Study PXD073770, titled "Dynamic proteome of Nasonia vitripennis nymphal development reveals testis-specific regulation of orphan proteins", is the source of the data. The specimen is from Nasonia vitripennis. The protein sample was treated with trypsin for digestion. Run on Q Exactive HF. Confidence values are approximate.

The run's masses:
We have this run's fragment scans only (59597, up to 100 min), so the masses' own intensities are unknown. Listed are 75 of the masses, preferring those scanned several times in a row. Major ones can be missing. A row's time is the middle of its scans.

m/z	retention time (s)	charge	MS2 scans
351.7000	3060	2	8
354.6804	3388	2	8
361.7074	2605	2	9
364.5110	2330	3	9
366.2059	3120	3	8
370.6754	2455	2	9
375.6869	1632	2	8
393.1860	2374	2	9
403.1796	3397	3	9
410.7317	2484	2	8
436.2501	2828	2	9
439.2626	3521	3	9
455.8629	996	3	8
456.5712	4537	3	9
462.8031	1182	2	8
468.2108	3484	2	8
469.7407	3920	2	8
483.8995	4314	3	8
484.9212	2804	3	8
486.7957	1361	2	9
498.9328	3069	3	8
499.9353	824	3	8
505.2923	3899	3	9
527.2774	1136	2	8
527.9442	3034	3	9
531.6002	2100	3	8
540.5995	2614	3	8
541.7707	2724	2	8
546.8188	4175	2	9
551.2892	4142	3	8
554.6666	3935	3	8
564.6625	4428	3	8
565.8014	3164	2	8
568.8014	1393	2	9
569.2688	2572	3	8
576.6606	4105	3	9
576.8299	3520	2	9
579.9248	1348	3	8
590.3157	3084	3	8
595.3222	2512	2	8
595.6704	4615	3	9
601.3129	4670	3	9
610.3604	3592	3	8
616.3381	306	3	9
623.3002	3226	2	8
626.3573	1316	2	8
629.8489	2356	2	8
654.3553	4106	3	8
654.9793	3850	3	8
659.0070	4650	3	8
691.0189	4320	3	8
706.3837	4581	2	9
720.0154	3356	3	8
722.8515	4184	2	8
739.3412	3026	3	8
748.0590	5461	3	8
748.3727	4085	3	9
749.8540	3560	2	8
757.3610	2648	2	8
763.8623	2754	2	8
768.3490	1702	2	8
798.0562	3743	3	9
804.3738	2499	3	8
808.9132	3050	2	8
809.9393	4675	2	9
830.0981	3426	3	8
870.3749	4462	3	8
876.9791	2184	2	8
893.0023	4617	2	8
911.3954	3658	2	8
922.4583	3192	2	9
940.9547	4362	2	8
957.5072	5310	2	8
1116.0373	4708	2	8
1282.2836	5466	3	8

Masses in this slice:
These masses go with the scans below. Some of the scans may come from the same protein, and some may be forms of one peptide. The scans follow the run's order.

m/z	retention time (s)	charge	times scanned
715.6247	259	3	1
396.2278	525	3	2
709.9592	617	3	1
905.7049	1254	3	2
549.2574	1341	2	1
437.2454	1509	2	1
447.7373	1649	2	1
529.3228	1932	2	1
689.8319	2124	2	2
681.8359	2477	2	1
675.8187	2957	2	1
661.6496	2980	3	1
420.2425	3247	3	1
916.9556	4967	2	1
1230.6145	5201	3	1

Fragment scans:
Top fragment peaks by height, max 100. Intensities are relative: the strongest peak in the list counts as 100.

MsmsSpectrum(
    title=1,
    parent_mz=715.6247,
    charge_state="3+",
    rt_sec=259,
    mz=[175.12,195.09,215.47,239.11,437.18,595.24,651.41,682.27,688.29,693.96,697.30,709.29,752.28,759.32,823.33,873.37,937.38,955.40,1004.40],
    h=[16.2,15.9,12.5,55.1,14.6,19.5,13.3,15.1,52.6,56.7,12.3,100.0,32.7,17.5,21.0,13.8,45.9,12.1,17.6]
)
Peak labels:
y1 +R: 175.12
y3 +M[+15.9949]D: 437.18
y6 +AED: 752.28
y7 +A: 823.33
y8 +N: 937.38
y10^2 +DH: 595.24
b2 +HT: 239.11
b8: 955.40
y7-CH4SO: 759.32
y8-CH4SO: 873.37
b12-NH3^2: 688.29
p-CH4SO^3: 693.96
p-H2O^3: 709.29
Suggested sequence: HTENEKTDDHNAAEDM[+15.9949]DR picked at isotope +1
Probability correct: 80%
Competing matches: HTEN[+0.9840]EKTDDHNAAEDM[+15.9949]DR (10%)

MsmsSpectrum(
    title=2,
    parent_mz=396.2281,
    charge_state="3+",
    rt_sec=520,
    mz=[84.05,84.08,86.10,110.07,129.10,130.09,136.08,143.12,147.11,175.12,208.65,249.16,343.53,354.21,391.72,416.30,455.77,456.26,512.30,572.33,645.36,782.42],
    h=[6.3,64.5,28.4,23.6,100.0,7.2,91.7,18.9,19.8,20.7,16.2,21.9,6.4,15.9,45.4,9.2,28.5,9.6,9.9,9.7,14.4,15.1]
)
Peak labels:
y1 +R: 175.12
y3 +LK: 416.30
y3^2: 208.65
y5 +ND: 645.36
y6 +H: 782.42
y6^2: 391.72
y7^2 +K: 455.77
y8^2 +L: 512.30
a2: 249.16
immonium K-NH3: 84.08
immonium L/I: 86.10
immonium H: 110.07
immonium Y: 136.08
Suggested sequence: YLKHNDLKR
Probability correct: 99%
Competing matches: n/a

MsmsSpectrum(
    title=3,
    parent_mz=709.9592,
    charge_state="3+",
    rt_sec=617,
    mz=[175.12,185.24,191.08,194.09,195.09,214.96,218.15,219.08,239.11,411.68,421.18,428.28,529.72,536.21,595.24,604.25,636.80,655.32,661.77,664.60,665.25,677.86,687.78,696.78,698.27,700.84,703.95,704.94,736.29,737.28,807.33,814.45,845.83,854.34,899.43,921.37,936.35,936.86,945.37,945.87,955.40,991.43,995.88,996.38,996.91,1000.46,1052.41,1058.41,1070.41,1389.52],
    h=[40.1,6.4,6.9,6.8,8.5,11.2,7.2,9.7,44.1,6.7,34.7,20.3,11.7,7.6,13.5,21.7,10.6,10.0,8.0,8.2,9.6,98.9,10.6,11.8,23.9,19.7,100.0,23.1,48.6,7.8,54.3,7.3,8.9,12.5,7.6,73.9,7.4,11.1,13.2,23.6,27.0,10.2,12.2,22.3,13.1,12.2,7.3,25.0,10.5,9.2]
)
Peak labels:
y1 +R: 175.12
y3 +MD: 421.18
y4 +D: 536.21
y5 +E: 665.25
y6 +A: 736.29
y7 +A: 807.33
y8 +N: 921.37
y9 +H: 1058.41
y9^2: 529.72
y12 +TDD: 1389.52
y16^2: 945.37
y17^2 +T: 995.88
b2 +HT: 239.11
b8: 955.40
b9 +D: 1070.41
b10^2 +H: 604.25
b12^2 +NA: 696.78
b15^2 +AED: 854.34
y16-H2O^2: 936.35
y16-NH3^2: 936.86
b7-H2O^2: 411.68
b9-H2O: 1052.41
b10-H2O^2: 595.24
b12-H2O^2: 687.78
b15-NH3^2: 845.83
p-H2O^3: 703.95
y16^2 M+1: 945.87
y17^2 M+1: 996.38
Suggested sequence: HTENEKTDDHNAAEDMDR
Probability correct: 99%
Competing matches: n/a

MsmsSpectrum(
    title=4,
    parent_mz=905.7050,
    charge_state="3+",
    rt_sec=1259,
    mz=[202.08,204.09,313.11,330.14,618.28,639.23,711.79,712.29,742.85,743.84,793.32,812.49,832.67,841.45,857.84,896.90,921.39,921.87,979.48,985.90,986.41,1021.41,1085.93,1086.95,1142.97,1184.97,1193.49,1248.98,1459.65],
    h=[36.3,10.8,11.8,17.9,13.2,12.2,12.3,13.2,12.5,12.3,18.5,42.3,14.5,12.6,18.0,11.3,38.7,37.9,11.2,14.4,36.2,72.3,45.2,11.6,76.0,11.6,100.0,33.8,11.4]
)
Peak labels:
y5: 618.28
y8 +SSE: 921.39
y12^2: 711.79
y13^2 +Y: 793.32
y14^2 +E: 857.84
y15^2 +Q: 921.87
y16^2 +Q: 985.90
y17^2 +A: 1021.41
y18^2 +E: 1085.93
y19^2 +N: 1142.97
y20^2 +T: 1193.49
b2 +SN: 202.08
b3 +Q: 330.14
y20-NH3^2: 1184.97
y21-NH3^2: 1248.98
b3-NH3: 313.11
y12^2 M+1: 712.29
Suggested sequence: SNQTNEAQQEYRDDDSSEAQEDR
Probability correct: 99%
Competing matches: n/a

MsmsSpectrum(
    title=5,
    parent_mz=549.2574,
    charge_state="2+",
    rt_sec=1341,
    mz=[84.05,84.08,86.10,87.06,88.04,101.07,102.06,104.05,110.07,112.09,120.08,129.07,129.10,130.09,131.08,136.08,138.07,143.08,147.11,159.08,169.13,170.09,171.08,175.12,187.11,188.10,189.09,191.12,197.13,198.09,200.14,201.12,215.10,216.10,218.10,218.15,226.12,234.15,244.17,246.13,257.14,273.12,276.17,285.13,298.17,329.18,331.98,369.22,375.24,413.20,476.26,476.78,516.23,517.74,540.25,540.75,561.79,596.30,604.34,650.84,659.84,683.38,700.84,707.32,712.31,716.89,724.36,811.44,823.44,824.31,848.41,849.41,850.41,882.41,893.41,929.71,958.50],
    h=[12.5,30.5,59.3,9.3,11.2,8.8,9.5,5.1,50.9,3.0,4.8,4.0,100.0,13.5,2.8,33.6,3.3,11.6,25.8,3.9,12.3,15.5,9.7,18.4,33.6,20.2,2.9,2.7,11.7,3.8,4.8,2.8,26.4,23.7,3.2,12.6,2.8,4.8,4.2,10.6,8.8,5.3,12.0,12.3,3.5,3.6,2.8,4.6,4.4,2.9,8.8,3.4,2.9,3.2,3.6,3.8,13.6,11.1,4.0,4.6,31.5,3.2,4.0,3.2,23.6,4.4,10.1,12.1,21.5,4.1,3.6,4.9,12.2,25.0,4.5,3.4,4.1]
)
Peak labels:
y1 +K: 147.11
y2 +A: 218.15
y6: 712.31
y7^2 +L: 413.20
y8 +G: 882.41
b2 +NT: 216.10
b3 +G: 273.12
y1-H2O: 129.10
y1-NH3: 130.09
y2-H2O: 200.14
y2-NH3: 201.12
y3-H2O: 329.18
b2-H2O: 198.09
a1: 87.06
a2: 188.10
p-H2O^2: 540.25
p-NH3^2: 540.75
immonium E-H2O: 84.05
immonium K-NH3: 84.08
immonium L/I: 86.10
immonium D: 88.04
immonium E: 102.06
immonium Y: 136.08
Suggested sequence: NTGLYSDEAK
Probability correct: 95%
Competing matches: n/a

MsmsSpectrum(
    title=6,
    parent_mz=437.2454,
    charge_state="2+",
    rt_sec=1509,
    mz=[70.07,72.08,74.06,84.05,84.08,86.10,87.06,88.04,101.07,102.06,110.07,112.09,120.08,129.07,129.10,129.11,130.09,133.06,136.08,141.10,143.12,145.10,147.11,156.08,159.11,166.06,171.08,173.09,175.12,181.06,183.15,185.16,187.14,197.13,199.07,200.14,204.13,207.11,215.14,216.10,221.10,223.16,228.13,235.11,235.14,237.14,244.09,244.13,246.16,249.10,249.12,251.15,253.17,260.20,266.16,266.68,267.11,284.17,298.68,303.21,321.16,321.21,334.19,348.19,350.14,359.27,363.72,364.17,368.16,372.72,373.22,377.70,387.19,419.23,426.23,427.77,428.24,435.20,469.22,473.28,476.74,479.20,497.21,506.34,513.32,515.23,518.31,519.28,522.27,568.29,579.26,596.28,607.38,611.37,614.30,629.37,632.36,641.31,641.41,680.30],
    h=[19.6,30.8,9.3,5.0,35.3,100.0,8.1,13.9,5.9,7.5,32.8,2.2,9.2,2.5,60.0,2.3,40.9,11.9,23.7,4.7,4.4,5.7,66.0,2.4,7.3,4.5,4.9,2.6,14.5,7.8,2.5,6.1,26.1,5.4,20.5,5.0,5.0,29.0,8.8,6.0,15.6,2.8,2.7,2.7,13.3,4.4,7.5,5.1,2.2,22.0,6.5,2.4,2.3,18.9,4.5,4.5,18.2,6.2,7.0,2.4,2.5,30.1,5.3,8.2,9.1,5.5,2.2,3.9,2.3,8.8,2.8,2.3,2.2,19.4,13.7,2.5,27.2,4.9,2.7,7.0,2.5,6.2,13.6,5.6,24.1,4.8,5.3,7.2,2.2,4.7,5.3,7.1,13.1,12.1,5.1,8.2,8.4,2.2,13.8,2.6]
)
Peak labels:
y1 +K: 147.11
y2 +I: 260.20
y3 +V: 359.27
y4 +F: 506.34
y5 +T: 607.38
y6^2 +H: 372.72
b2 +EH: 267.11
b3 +T: 368.16
b4 +F: 515.23
b5 +V: 614.30
y1-H2O: 129.10
y1-NH3: 130.09
y6-H2O^2: 363.72
b2-H2O: 249.10
b3-H2O: 350.14
b4-H2O: 497.21
b5-H2O: 596.28
a1: 102.06
p-H2O^2: 428.24
int(TFV): 348.19
immonium V: 72.08
immonium T: 74.06
immonium E-H2O: 84.05
immonium K-NH3: 84.08
immonium L/I: 86.10
immonium H: 110.07
immonium F: 120.08
Suggested sequence: EHTFVIK
Probability correct: 99%
Competing matches: n/a

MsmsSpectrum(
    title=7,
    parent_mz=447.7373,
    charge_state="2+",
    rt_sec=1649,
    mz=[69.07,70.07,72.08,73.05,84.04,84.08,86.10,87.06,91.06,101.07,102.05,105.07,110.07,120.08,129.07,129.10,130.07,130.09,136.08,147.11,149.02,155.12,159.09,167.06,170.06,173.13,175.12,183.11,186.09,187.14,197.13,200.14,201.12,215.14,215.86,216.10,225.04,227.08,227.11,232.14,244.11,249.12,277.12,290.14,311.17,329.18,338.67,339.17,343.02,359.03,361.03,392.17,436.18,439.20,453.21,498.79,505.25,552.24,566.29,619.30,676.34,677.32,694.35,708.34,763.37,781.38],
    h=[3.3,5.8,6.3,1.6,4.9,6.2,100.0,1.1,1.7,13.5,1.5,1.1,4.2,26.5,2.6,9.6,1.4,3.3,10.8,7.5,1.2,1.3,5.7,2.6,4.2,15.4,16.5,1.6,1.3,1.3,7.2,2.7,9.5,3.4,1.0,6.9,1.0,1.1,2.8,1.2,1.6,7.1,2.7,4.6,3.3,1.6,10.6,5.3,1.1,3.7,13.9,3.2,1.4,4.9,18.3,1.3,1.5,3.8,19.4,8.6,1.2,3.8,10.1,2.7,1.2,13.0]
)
Peak labels:
y1 +R: 175.12
y2 +D: 290.14
y3 +Y: 453.21
y4 +L: 566.29
y5 +Q: 694.35
y6 +S: 781.38
b2 +IS: 201.12
b3 +Q: 329.18
y3-NH3: 436.18
y5-H2O: 676.34
y5-NH3: 677.32
y5-H2O^2: 338.67
y6-H2O: 763.37
b2-H2O: 183.11
b3-H2O: 311.17
a2: 173.13
int(SQ): 216.10
immonium Q-NH3: 84.04
immonium L/I: 86.10
immonium Q: 101.07
immonium Y: 136.08
Suggested sequence: ISQLYDR
Probability correct: 99%
Competing matches: n/a

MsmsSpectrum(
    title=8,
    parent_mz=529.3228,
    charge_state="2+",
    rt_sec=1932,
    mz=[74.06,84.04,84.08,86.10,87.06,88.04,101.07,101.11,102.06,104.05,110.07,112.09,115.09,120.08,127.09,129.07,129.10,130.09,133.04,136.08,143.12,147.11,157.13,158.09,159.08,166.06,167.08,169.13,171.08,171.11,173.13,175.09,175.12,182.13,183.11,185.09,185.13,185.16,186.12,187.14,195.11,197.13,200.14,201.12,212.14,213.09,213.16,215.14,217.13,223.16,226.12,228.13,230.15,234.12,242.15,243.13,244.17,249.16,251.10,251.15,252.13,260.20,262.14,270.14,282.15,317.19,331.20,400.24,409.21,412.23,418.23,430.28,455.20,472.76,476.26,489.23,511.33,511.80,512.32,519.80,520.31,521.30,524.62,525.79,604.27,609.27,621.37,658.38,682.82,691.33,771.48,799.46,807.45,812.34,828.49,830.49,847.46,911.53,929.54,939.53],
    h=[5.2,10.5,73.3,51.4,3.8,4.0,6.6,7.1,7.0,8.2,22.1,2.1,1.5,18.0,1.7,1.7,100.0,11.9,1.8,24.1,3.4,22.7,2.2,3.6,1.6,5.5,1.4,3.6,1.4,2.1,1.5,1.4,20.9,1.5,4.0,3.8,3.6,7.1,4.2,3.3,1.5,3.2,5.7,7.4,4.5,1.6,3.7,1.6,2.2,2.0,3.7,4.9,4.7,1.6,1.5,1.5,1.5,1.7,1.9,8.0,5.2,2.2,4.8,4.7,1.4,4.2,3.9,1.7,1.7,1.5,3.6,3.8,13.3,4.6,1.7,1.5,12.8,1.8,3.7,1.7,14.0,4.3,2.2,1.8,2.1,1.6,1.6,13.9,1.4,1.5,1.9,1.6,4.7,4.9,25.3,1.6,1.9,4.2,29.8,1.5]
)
Peak labels:
y1 +R: 175.12
y3 +AA: 317.19
y4 +I: 430.28
y6 +EV: 658.38
y7 +L: 771.48
y8 +G: 828.49
y9 +T: 929.54
b2 +KT: 230.15
y1-NH3: 158.09
y5-NH3: 512.32
y9-H2O: 911.53
b2-H2O: 212.14
b3-NH3: 270.14
a1: 101.11
p-H2O^2: 520.31
immonium T: 74.06
immonium E-H2O: 84.04
immonium K-NH3: 84.08
immonium L/I: 86.10
immonium E: 102.06
immonium R-NH3: 112.09
Suggested sequence: KTGLEVIAAR
Probability correct: 99%
Competing matches: n/a

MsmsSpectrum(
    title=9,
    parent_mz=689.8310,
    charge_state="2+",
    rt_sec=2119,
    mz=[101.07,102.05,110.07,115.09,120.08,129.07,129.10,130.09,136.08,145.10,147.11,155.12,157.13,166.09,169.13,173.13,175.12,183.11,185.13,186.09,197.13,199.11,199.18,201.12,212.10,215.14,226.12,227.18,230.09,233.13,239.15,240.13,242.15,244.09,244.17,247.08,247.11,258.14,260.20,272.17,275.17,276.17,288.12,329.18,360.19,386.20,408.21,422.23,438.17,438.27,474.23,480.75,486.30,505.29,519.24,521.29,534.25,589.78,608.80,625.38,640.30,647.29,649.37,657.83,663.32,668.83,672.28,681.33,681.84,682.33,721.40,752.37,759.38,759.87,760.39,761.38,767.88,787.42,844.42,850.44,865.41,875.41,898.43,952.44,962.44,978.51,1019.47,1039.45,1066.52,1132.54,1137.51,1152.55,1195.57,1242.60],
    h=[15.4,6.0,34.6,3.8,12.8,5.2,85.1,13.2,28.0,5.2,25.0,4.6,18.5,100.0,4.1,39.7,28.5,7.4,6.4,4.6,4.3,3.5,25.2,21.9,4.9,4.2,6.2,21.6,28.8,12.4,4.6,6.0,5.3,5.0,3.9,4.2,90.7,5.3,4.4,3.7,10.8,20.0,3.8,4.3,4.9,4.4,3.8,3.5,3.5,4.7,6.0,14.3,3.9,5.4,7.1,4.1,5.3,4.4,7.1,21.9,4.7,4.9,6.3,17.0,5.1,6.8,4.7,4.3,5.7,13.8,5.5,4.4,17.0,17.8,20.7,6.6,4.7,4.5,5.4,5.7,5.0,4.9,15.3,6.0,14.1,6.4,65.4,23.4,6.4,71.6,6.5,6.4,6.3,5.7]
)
Peak labels:
y1 +K: 147.11
y2 +Q: 275.17
y4 +DE: 519.24
y5 +Q: 647.29
y6 +L: 760.39
y7 +D: 875.41
y8 +S: 962.44
y9 +G: 1019.47
y10 +I: 1132.54
y11^2 +M[+15.9949]: 640.30
b2 +VM[+15.9949]: 247.11
b3 +I: 360.19
y1-H2O: 129.10
y1-NH3: 130.09
y2-NH3: 258.14
y3-H2O: 386.20
b2-CH4SO: 183.11
p-CH4SO^2: 657.83
immonium Q: 101.07
immonium E: 102.05
Suggested sequence: VM[+15.9949]IGSDLQDEQK
Probability correct: 99%
Competing matches: n/a

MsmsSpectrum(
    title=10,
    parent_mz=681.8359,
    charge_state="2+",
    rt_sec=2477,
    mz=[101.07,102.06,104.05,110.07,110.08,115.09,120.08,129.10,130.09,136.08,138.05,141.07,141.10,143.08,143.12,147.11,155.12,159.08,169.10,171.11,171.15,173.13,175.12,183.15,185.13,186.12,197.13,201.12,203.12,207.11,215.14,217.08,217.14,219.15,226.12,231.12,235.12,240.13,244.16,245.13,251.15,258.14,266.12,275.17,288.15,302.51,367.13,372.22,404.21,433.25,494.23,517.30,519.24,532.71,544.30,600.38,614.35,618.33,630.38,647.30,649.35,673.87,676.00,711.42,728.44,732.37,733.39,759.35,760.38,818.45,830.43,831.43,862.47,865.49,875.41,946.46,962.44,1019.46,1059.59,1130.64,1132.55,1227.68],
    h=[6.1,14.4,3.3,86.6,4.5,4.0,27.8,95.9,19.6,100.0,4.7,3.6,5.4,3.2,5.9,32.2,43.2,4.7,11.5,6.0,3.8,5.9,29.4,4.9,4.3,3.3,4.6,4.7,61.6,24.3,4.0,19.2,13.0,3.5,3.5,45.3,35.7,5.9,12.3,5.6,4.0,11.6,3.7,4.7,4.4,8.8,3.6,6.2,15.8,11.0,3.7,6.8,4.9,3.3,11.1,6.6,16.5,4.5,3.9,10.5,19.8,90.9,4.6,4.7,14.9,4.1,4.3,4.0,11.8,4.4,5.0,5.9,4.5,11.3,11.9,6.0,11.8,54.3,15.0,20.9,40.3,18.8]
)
Against scan 9, this peptide measures about 15.99 Da lighter. Recurring here: that scan's y2, y4, y5, y6, y7, y8, y9 and y10. Moved by the same mass: that scan's b2 to 231.12.
Peak labels:
y1 +K: 147.11
y2 +Q: 275.17
y3 +E: 404.21
y4 +D: 519.24
y5 +Q: 647.30
y6 +L: 760.38
y7 +D: 875.41
y8 +S: 962.44
y9 +G: 1019.46
y10 +I: 1132.55
b2 +VM: 231.12
y1-H2O: 129.10
y1-NH3: 130.09
y2-NH3: 258.14
a2: 203.12
immonium Q: 101.07
immonium E: 102.06
immonium M: 104.05
Suggested sequence: VMIGSDLQDEQK
Probability correct: 90%
Competing matches: n/a

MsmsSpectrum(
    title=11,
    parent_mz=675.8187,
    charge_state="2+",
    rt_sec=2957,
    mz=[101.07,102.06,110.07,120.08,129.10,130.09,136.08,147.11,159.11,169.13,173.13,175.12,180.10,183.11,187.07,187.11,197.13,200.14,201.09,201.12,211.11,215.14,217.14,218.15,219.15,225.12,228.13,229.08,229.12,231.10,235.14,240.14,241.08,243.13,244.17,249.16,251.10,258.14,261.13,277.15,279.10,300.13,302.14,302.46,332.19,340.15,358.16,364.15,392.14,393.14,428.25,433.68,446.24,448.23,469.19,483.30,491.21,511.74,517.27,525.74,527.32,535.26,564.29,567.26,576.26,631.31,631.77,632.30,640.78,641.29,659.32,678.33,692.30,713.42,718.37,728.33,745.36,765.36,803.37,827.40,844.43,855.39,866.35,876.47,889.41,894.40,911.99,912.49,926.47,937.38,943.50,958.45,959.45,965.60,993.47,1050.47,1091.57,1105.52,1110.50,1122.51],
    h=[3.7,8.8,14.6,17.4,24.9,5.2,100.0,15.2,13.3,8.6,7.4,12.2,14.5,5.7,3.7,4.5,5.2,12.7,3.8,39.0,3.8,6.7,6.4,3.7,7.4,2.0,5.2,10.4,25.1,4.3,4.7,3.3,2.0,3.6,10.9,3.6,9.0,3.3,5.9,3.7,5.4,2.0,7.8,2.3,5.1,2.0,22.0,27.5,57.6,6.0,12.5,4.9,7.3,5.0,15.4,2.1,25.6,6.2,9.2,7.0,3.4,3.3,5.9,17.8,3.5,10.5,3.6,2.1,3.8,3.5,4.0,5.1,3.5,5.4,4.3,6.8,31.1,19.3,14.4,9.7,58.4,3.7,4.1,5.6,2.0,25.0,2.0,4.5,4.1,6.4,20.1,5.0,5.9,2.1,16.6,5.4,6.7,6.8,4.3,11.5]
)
Peak labels:
y1 +R: 175.12
y5: 564.29
y6 +N: 678.33
y7 +S: 765.36
y8 +E: 894.40
y9 +V: 993.47
y10 +E: 1122.51
b2 +DL: 229.12
b3 +E: 358.16
b2-H2O: 211.11
b3-H2O: 340.15
a2: 201.12
immonium E: 102.06
immonium F: 120.08
Suggested sequence: DLEVESNGFNAR
Probability correct: 99%
Competing matches: n/a
Apparently also in the isolation window: IM[+15.9949]NTYSVVPSPK, 2+, precursor 676.35. Ions: y1 147.11, y2 244.17, b2 261.13, y4 428.25, y5 527.32, y7 713.42, y10 1091.57

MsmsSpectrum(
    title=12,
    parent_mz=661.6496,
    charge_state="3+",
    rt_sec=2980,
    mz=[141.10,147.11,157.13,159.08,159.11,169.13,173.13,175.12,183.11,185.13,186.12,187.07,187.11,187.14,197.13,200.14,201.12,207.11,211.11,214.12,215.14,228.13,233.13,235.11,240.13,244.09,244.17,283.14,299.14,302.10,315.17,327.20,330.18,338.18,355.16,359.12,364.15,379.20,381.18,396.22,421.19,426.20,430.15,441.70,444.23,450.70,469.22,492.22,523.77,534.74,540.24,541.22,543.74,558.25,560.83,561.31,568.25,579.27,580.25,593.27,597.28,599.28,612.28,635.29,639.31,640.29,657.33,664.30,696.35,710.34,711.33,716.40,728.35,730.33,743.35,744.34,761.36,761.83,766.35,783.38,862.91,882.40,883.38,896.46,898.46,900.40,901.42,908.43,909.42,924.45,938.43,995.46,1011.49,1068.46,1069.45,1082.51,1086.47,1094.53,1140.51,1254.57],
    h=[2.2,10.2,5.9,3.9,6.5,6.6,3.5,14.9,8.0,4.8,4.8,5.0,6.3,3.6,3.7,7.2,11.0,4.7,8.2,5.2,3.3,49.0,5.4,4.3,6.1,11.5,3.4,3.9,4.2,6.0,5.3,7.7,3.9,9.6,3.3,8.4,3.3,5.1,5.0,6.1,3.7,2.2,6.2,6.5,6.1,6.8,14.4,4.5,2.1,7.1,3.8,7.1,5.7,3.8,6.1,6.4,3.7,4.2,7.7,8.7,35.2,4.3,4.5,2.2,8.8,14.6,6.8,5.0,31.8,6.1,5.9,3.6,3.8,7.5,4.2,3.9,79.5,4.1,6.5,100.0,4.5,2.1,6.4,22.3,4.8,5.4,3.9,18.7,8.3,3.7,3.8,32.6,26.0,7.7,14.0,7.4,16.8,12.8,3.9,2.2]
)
Peak labels:
y1 +R: 175.12
y2 +Y: 338.18
y3 +M: 469.22
y4 +Q: 597.28
y4^2: 299.14
y5 +V: 696.35
y6 +S: 783.38
y7 +I: 896.46
y8 +D: 1011.49
y10^2 +DA: 599.28
y11 +G: 1254.57
b5: 558.25
b6 +V: 657.33
b7 +A: 728.35
b9 +GD: 900.40
b9^2: 450.70
b11 +AD: 1086.47
b11^2: 543.74
y4-H2O: 579.27
y4-NH3: 580.25
y6-NH3: 766.35
y14-H2O^2: 761.36
b2-NH3: 240.13
b3-NH3: 355.16
b4-NH3: 426.20
b5-H2O: 540.24
b5-NH3: 541.22
b6-H2O: 639.31
b6-NH3: 640.29
b7-H2O: 710.34
b7-NH3: 711.33
b9-H2O: 882.40
b9-NH3: 883.38
b9-H2O^2: 441.70
b11-H2O: 1068.46
b11-NH3: 1069.45
b11-H2O^2: 534.74
int(DA-CO): 159.08
int(SV-CO): 159.11
int(IS-CO): 173.13
int(IS-H2O): 183.11
int(DA): 187.07
int(SV): 187.11
int(VQ-CO): 200.14
int(IS): 201.12
int(VQ): 228.13
int(AGD): 244.09
int(DAD): 302.10
int(KDA): 315.17
int(GDAD): 359.12
Suggested sequence: QKDADVAGDADISVQMYR picked at isotope +1
Probability correct: 99%
Competing matches: n/a

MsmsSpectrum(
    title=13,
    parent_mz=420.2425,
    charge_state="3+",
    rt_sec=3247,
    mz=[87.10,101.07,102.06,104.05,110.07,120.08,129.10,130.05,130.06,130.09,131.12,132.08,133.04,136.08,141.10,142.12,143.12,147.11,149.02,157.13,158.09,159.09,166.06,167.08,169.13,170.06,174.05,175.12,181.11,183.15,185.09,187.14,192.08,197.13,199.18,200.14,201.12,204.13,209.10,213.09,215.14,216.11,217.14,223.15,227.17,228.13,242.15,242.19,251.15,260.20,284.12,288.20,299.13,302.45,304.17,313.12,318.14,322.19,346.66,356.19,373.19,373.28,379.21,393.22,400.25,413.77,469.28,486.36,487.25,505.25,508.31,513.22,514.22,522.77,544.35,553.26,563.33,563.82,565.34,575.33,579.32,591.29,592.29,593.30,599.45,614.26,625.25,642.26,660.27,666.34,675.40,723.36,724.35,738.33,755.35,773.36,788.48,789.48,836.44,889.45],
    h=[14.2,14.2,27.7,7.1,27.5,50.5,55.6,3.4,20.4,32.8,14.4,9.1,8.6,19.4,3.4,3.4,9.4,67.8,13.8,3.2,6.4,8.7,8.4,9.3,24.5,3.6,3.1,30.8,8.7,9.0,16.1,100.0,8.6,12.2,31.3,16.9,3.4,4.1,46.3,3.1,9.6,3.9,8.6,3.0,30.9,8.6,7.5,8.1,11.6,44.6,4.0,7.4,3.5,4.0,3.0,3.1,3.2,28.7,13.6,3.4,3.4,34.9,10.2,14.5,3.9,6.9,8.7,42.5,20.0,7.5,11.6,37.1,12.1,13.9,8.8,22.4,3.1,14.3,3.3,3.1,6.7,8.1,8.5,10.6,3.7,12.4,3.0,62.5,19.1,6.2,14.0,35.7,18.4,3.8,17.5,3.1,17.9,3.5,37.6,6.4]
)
Peak labels:
y1 +K: 147.11
y2 +L: 260.20
y3 +L: 373.28
y3^2: 187.14
y4 +I: 486.36
y5 +L: 599.45
y9^2: 565.34
b5: 660.27
b6 +L: 773.36
y1-H2O: 129.10
y1-NH3: 130.09
y2-H2O: 242.19
b4-H2O: 513.22
b5-H2O: 642.26
b6-H2O: 755.35
a1: 102.06
immonium M: 104.05
Suggested sequence: EMRNELILLK
Probability correct: 99%
Competing matches: n/a
Apparently also in the isolation window: TIAHLGLC[+57.0215]AFR, 3+, precursor 420.23. Ions: y1 175.12, b2 215.14, y2 322.19, y3 393.22, y4 553.26, y5 666.34, y6 723.36, y7 836.44

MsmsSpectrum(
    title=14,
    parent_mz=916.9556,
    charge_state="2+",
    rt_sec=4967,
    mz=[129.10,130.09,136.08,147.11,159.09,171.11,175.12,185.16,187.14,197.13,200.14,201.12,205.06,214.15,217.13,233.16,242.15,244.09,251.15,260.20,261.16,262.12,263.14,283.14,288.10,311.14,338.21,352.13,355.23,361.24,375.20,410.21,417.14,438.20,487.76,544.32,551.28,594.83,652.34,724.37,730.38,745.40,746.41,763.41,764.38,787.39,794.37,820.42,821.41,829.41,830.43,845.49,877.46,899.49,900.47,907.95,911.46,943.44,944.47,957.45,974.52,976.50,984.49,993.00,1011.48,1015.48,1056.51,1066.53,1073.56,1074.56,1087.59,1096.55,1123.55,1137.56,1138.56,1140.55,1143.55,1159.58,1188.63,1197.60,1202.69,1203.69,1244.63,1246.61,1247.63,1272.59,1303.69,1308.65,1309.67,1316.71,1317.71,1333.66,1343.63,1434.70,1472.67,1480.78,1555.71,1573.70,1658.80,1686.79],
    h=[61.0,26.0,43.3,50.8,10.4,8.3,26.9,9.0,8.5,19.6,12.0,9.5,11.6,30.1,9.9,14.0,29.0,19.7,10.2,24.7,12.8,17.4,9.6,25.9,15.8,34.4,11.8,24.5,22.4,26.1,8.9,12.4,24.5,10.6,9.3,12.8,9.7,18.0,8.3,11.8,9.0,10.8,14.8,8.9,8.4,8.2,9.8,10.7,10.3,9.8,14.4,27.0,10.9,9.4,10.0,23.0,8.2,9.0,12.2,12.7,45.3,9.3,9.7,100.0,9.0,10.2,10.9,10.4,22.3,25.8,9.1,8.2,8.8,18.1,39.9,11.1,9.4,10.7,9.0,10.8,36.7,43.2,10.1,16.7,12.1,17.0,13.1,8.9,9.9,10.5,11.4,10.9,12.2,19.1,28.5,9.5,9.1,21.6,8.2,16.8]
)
Peak labels:
y1 +K: 147.11
y2 +L: 260.20
y3 +T: 361.24
y8: 974.52
y8^2: 487.76
y9 +L: 1087.59
y10^2 +T: 594.83
y11 +D: 1303.69
y11^2: 652.34
y14^2 +NEL: 830.43
b2 +[+42.0106]-MN: 288.10
b3 +E: 417.14
b8: 1015.48
b9 +Q: 1143.55
b10 +E: 1272.59
b11 +A: 1343.63
b12 +E: 1472.67
b13 +T: 1573.70
b14 +L: 1686.79
y1-H2O: 129.10
y1-NH3: 130.09
b13-H2O: 1555.71
a14: 1658.80
p-H2O^2: 907.95
Suggested sequence: [+42.0106]-MNELDTLRQEAETLK
Probability correct: 99%
Competing matches: n/a

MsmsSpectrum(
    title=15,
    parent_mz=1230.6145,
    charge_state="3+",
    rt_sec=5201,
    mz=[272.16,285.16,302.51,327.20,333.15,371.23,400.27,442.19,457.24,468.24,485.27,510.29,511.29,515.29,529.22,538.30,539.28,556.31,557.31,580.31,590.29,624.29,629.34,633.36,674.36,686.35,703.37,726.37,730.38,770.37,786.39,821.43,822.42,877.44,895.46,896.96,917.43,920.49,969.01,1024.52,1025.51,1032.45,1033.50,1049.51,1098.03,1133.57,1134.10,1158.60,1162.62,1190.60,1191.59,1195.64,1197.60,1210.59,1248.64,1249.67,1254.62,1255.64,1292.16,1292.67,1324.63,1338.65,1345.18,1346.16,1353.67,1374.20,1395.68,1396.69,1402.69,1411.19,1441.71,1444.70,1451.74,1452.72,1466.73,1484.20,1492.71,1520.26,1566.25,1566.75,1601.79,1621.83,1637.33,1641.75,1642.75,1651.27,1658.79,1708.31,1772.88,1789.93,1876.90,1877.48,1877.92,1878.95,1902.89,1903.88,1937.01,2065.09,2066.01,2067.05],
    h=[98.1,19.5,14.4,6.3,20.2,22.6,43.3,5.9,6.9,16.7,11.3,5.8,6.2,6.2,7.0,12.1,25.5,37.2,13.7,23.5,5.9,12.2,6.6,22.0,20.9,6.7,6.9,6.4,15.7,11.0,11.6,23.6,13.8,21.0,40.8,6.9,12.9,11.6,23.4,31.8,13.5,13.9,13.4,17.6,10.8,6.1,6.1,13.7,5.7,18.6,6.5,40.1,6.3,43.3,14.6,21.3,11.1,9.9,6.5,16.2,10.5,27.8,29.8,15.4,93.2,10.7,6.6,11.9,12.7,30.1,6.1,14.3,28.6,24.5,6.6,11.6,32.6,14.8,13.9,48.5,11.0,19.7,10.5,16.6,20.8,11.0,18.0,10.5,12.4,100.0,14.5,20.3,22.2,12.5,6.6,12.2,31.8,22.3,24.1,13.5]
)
Peak labels: none made
Suggested sequence: unknown
A peptide near this m/z would explain some peaks: SAIVNAFYDPTENSIQFPAGILQGEFFTNDRPK, 3+, precursor 1229.61. Ions: b3 272.16, b4 371.23, y3 400.27, b5 485.27, y4 515.29, b6 556.31, y5 629.34, y8 1024.52, y10 1210.59, y11 1338.65, y14 1621.83, y16 1789.93

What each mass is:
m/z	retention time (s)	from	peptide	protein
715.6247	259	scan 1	HTENEKTDDHNAAEDM[+15.9949]DR picked at isotope +1 (uncertain)	Uncharacterized protein (A0A7M7H8W7)
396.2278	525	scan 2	YLKHNDLKR	Uncharacterized protein (A0A7M7H8W7)
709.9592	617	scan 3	HTENEKTDDHNAAEDMDR	Uncharacterized protein (A0A7M7H8W7)
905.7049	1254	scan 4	SNQTNEAQQEYRDDDSSEAQEDR	Uncharacterized protein (A0A7M7H8W7)
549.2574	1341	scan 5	NTGLYSDEAK	Uncharacterized protein (A0A7M7H8W7)
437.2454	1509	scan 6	EHTFVIK	Uncharacterized protein (A0A7M7H8W7)
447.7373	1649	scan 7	ISQLYDR	Uncharacterized protein (A0A7M7H8W7)
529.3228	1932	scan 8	KTGLEVIAAR	Uncharacterized protein (A0A7M7H8W7)
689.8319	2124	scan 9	VM[+15.9949]IGSDLQDEQK	Uncharacterized protein (A0A7M7H8W7)
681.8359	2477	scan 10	VMIGSDLQDEQK	Uncharacterized protein (A0A7M7H8W7)
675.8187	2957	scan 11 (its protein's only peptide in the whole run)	DLEVESNGFNAR	Venom dipeptidyl peptidase 4 (A0A7M7IVT0) (rests on one peptide)
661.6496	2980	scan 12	QKDADVAGDADISVQMYR picked at isotope +1	Uncharacterized protein (A0A7M7H8W7)
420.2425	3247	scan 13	EMRNELILLK	Uncharacterized protein (A0A7M7H8W7)
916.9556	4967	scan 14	[+42.0106]-MNELDTLRQEAETLK	Guanine nucleotide-binding protein G(I)/G(S)/G(T) subunit beta-1 (A0A7M7QLJ8)
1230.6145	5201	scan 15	unlabelled	-

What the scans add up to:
- Scans 1, 2, 3, 4, 5, 6, 7, 8, 9, 10, 12 and 13: 10 peptides of Uncharacterized protein (A0A7M7H8W7). These scans cover residues 283-305, 364-381, 389-415, 424-430, 441-450, 468-477, 489-498 and 542-560 of its 581 residues.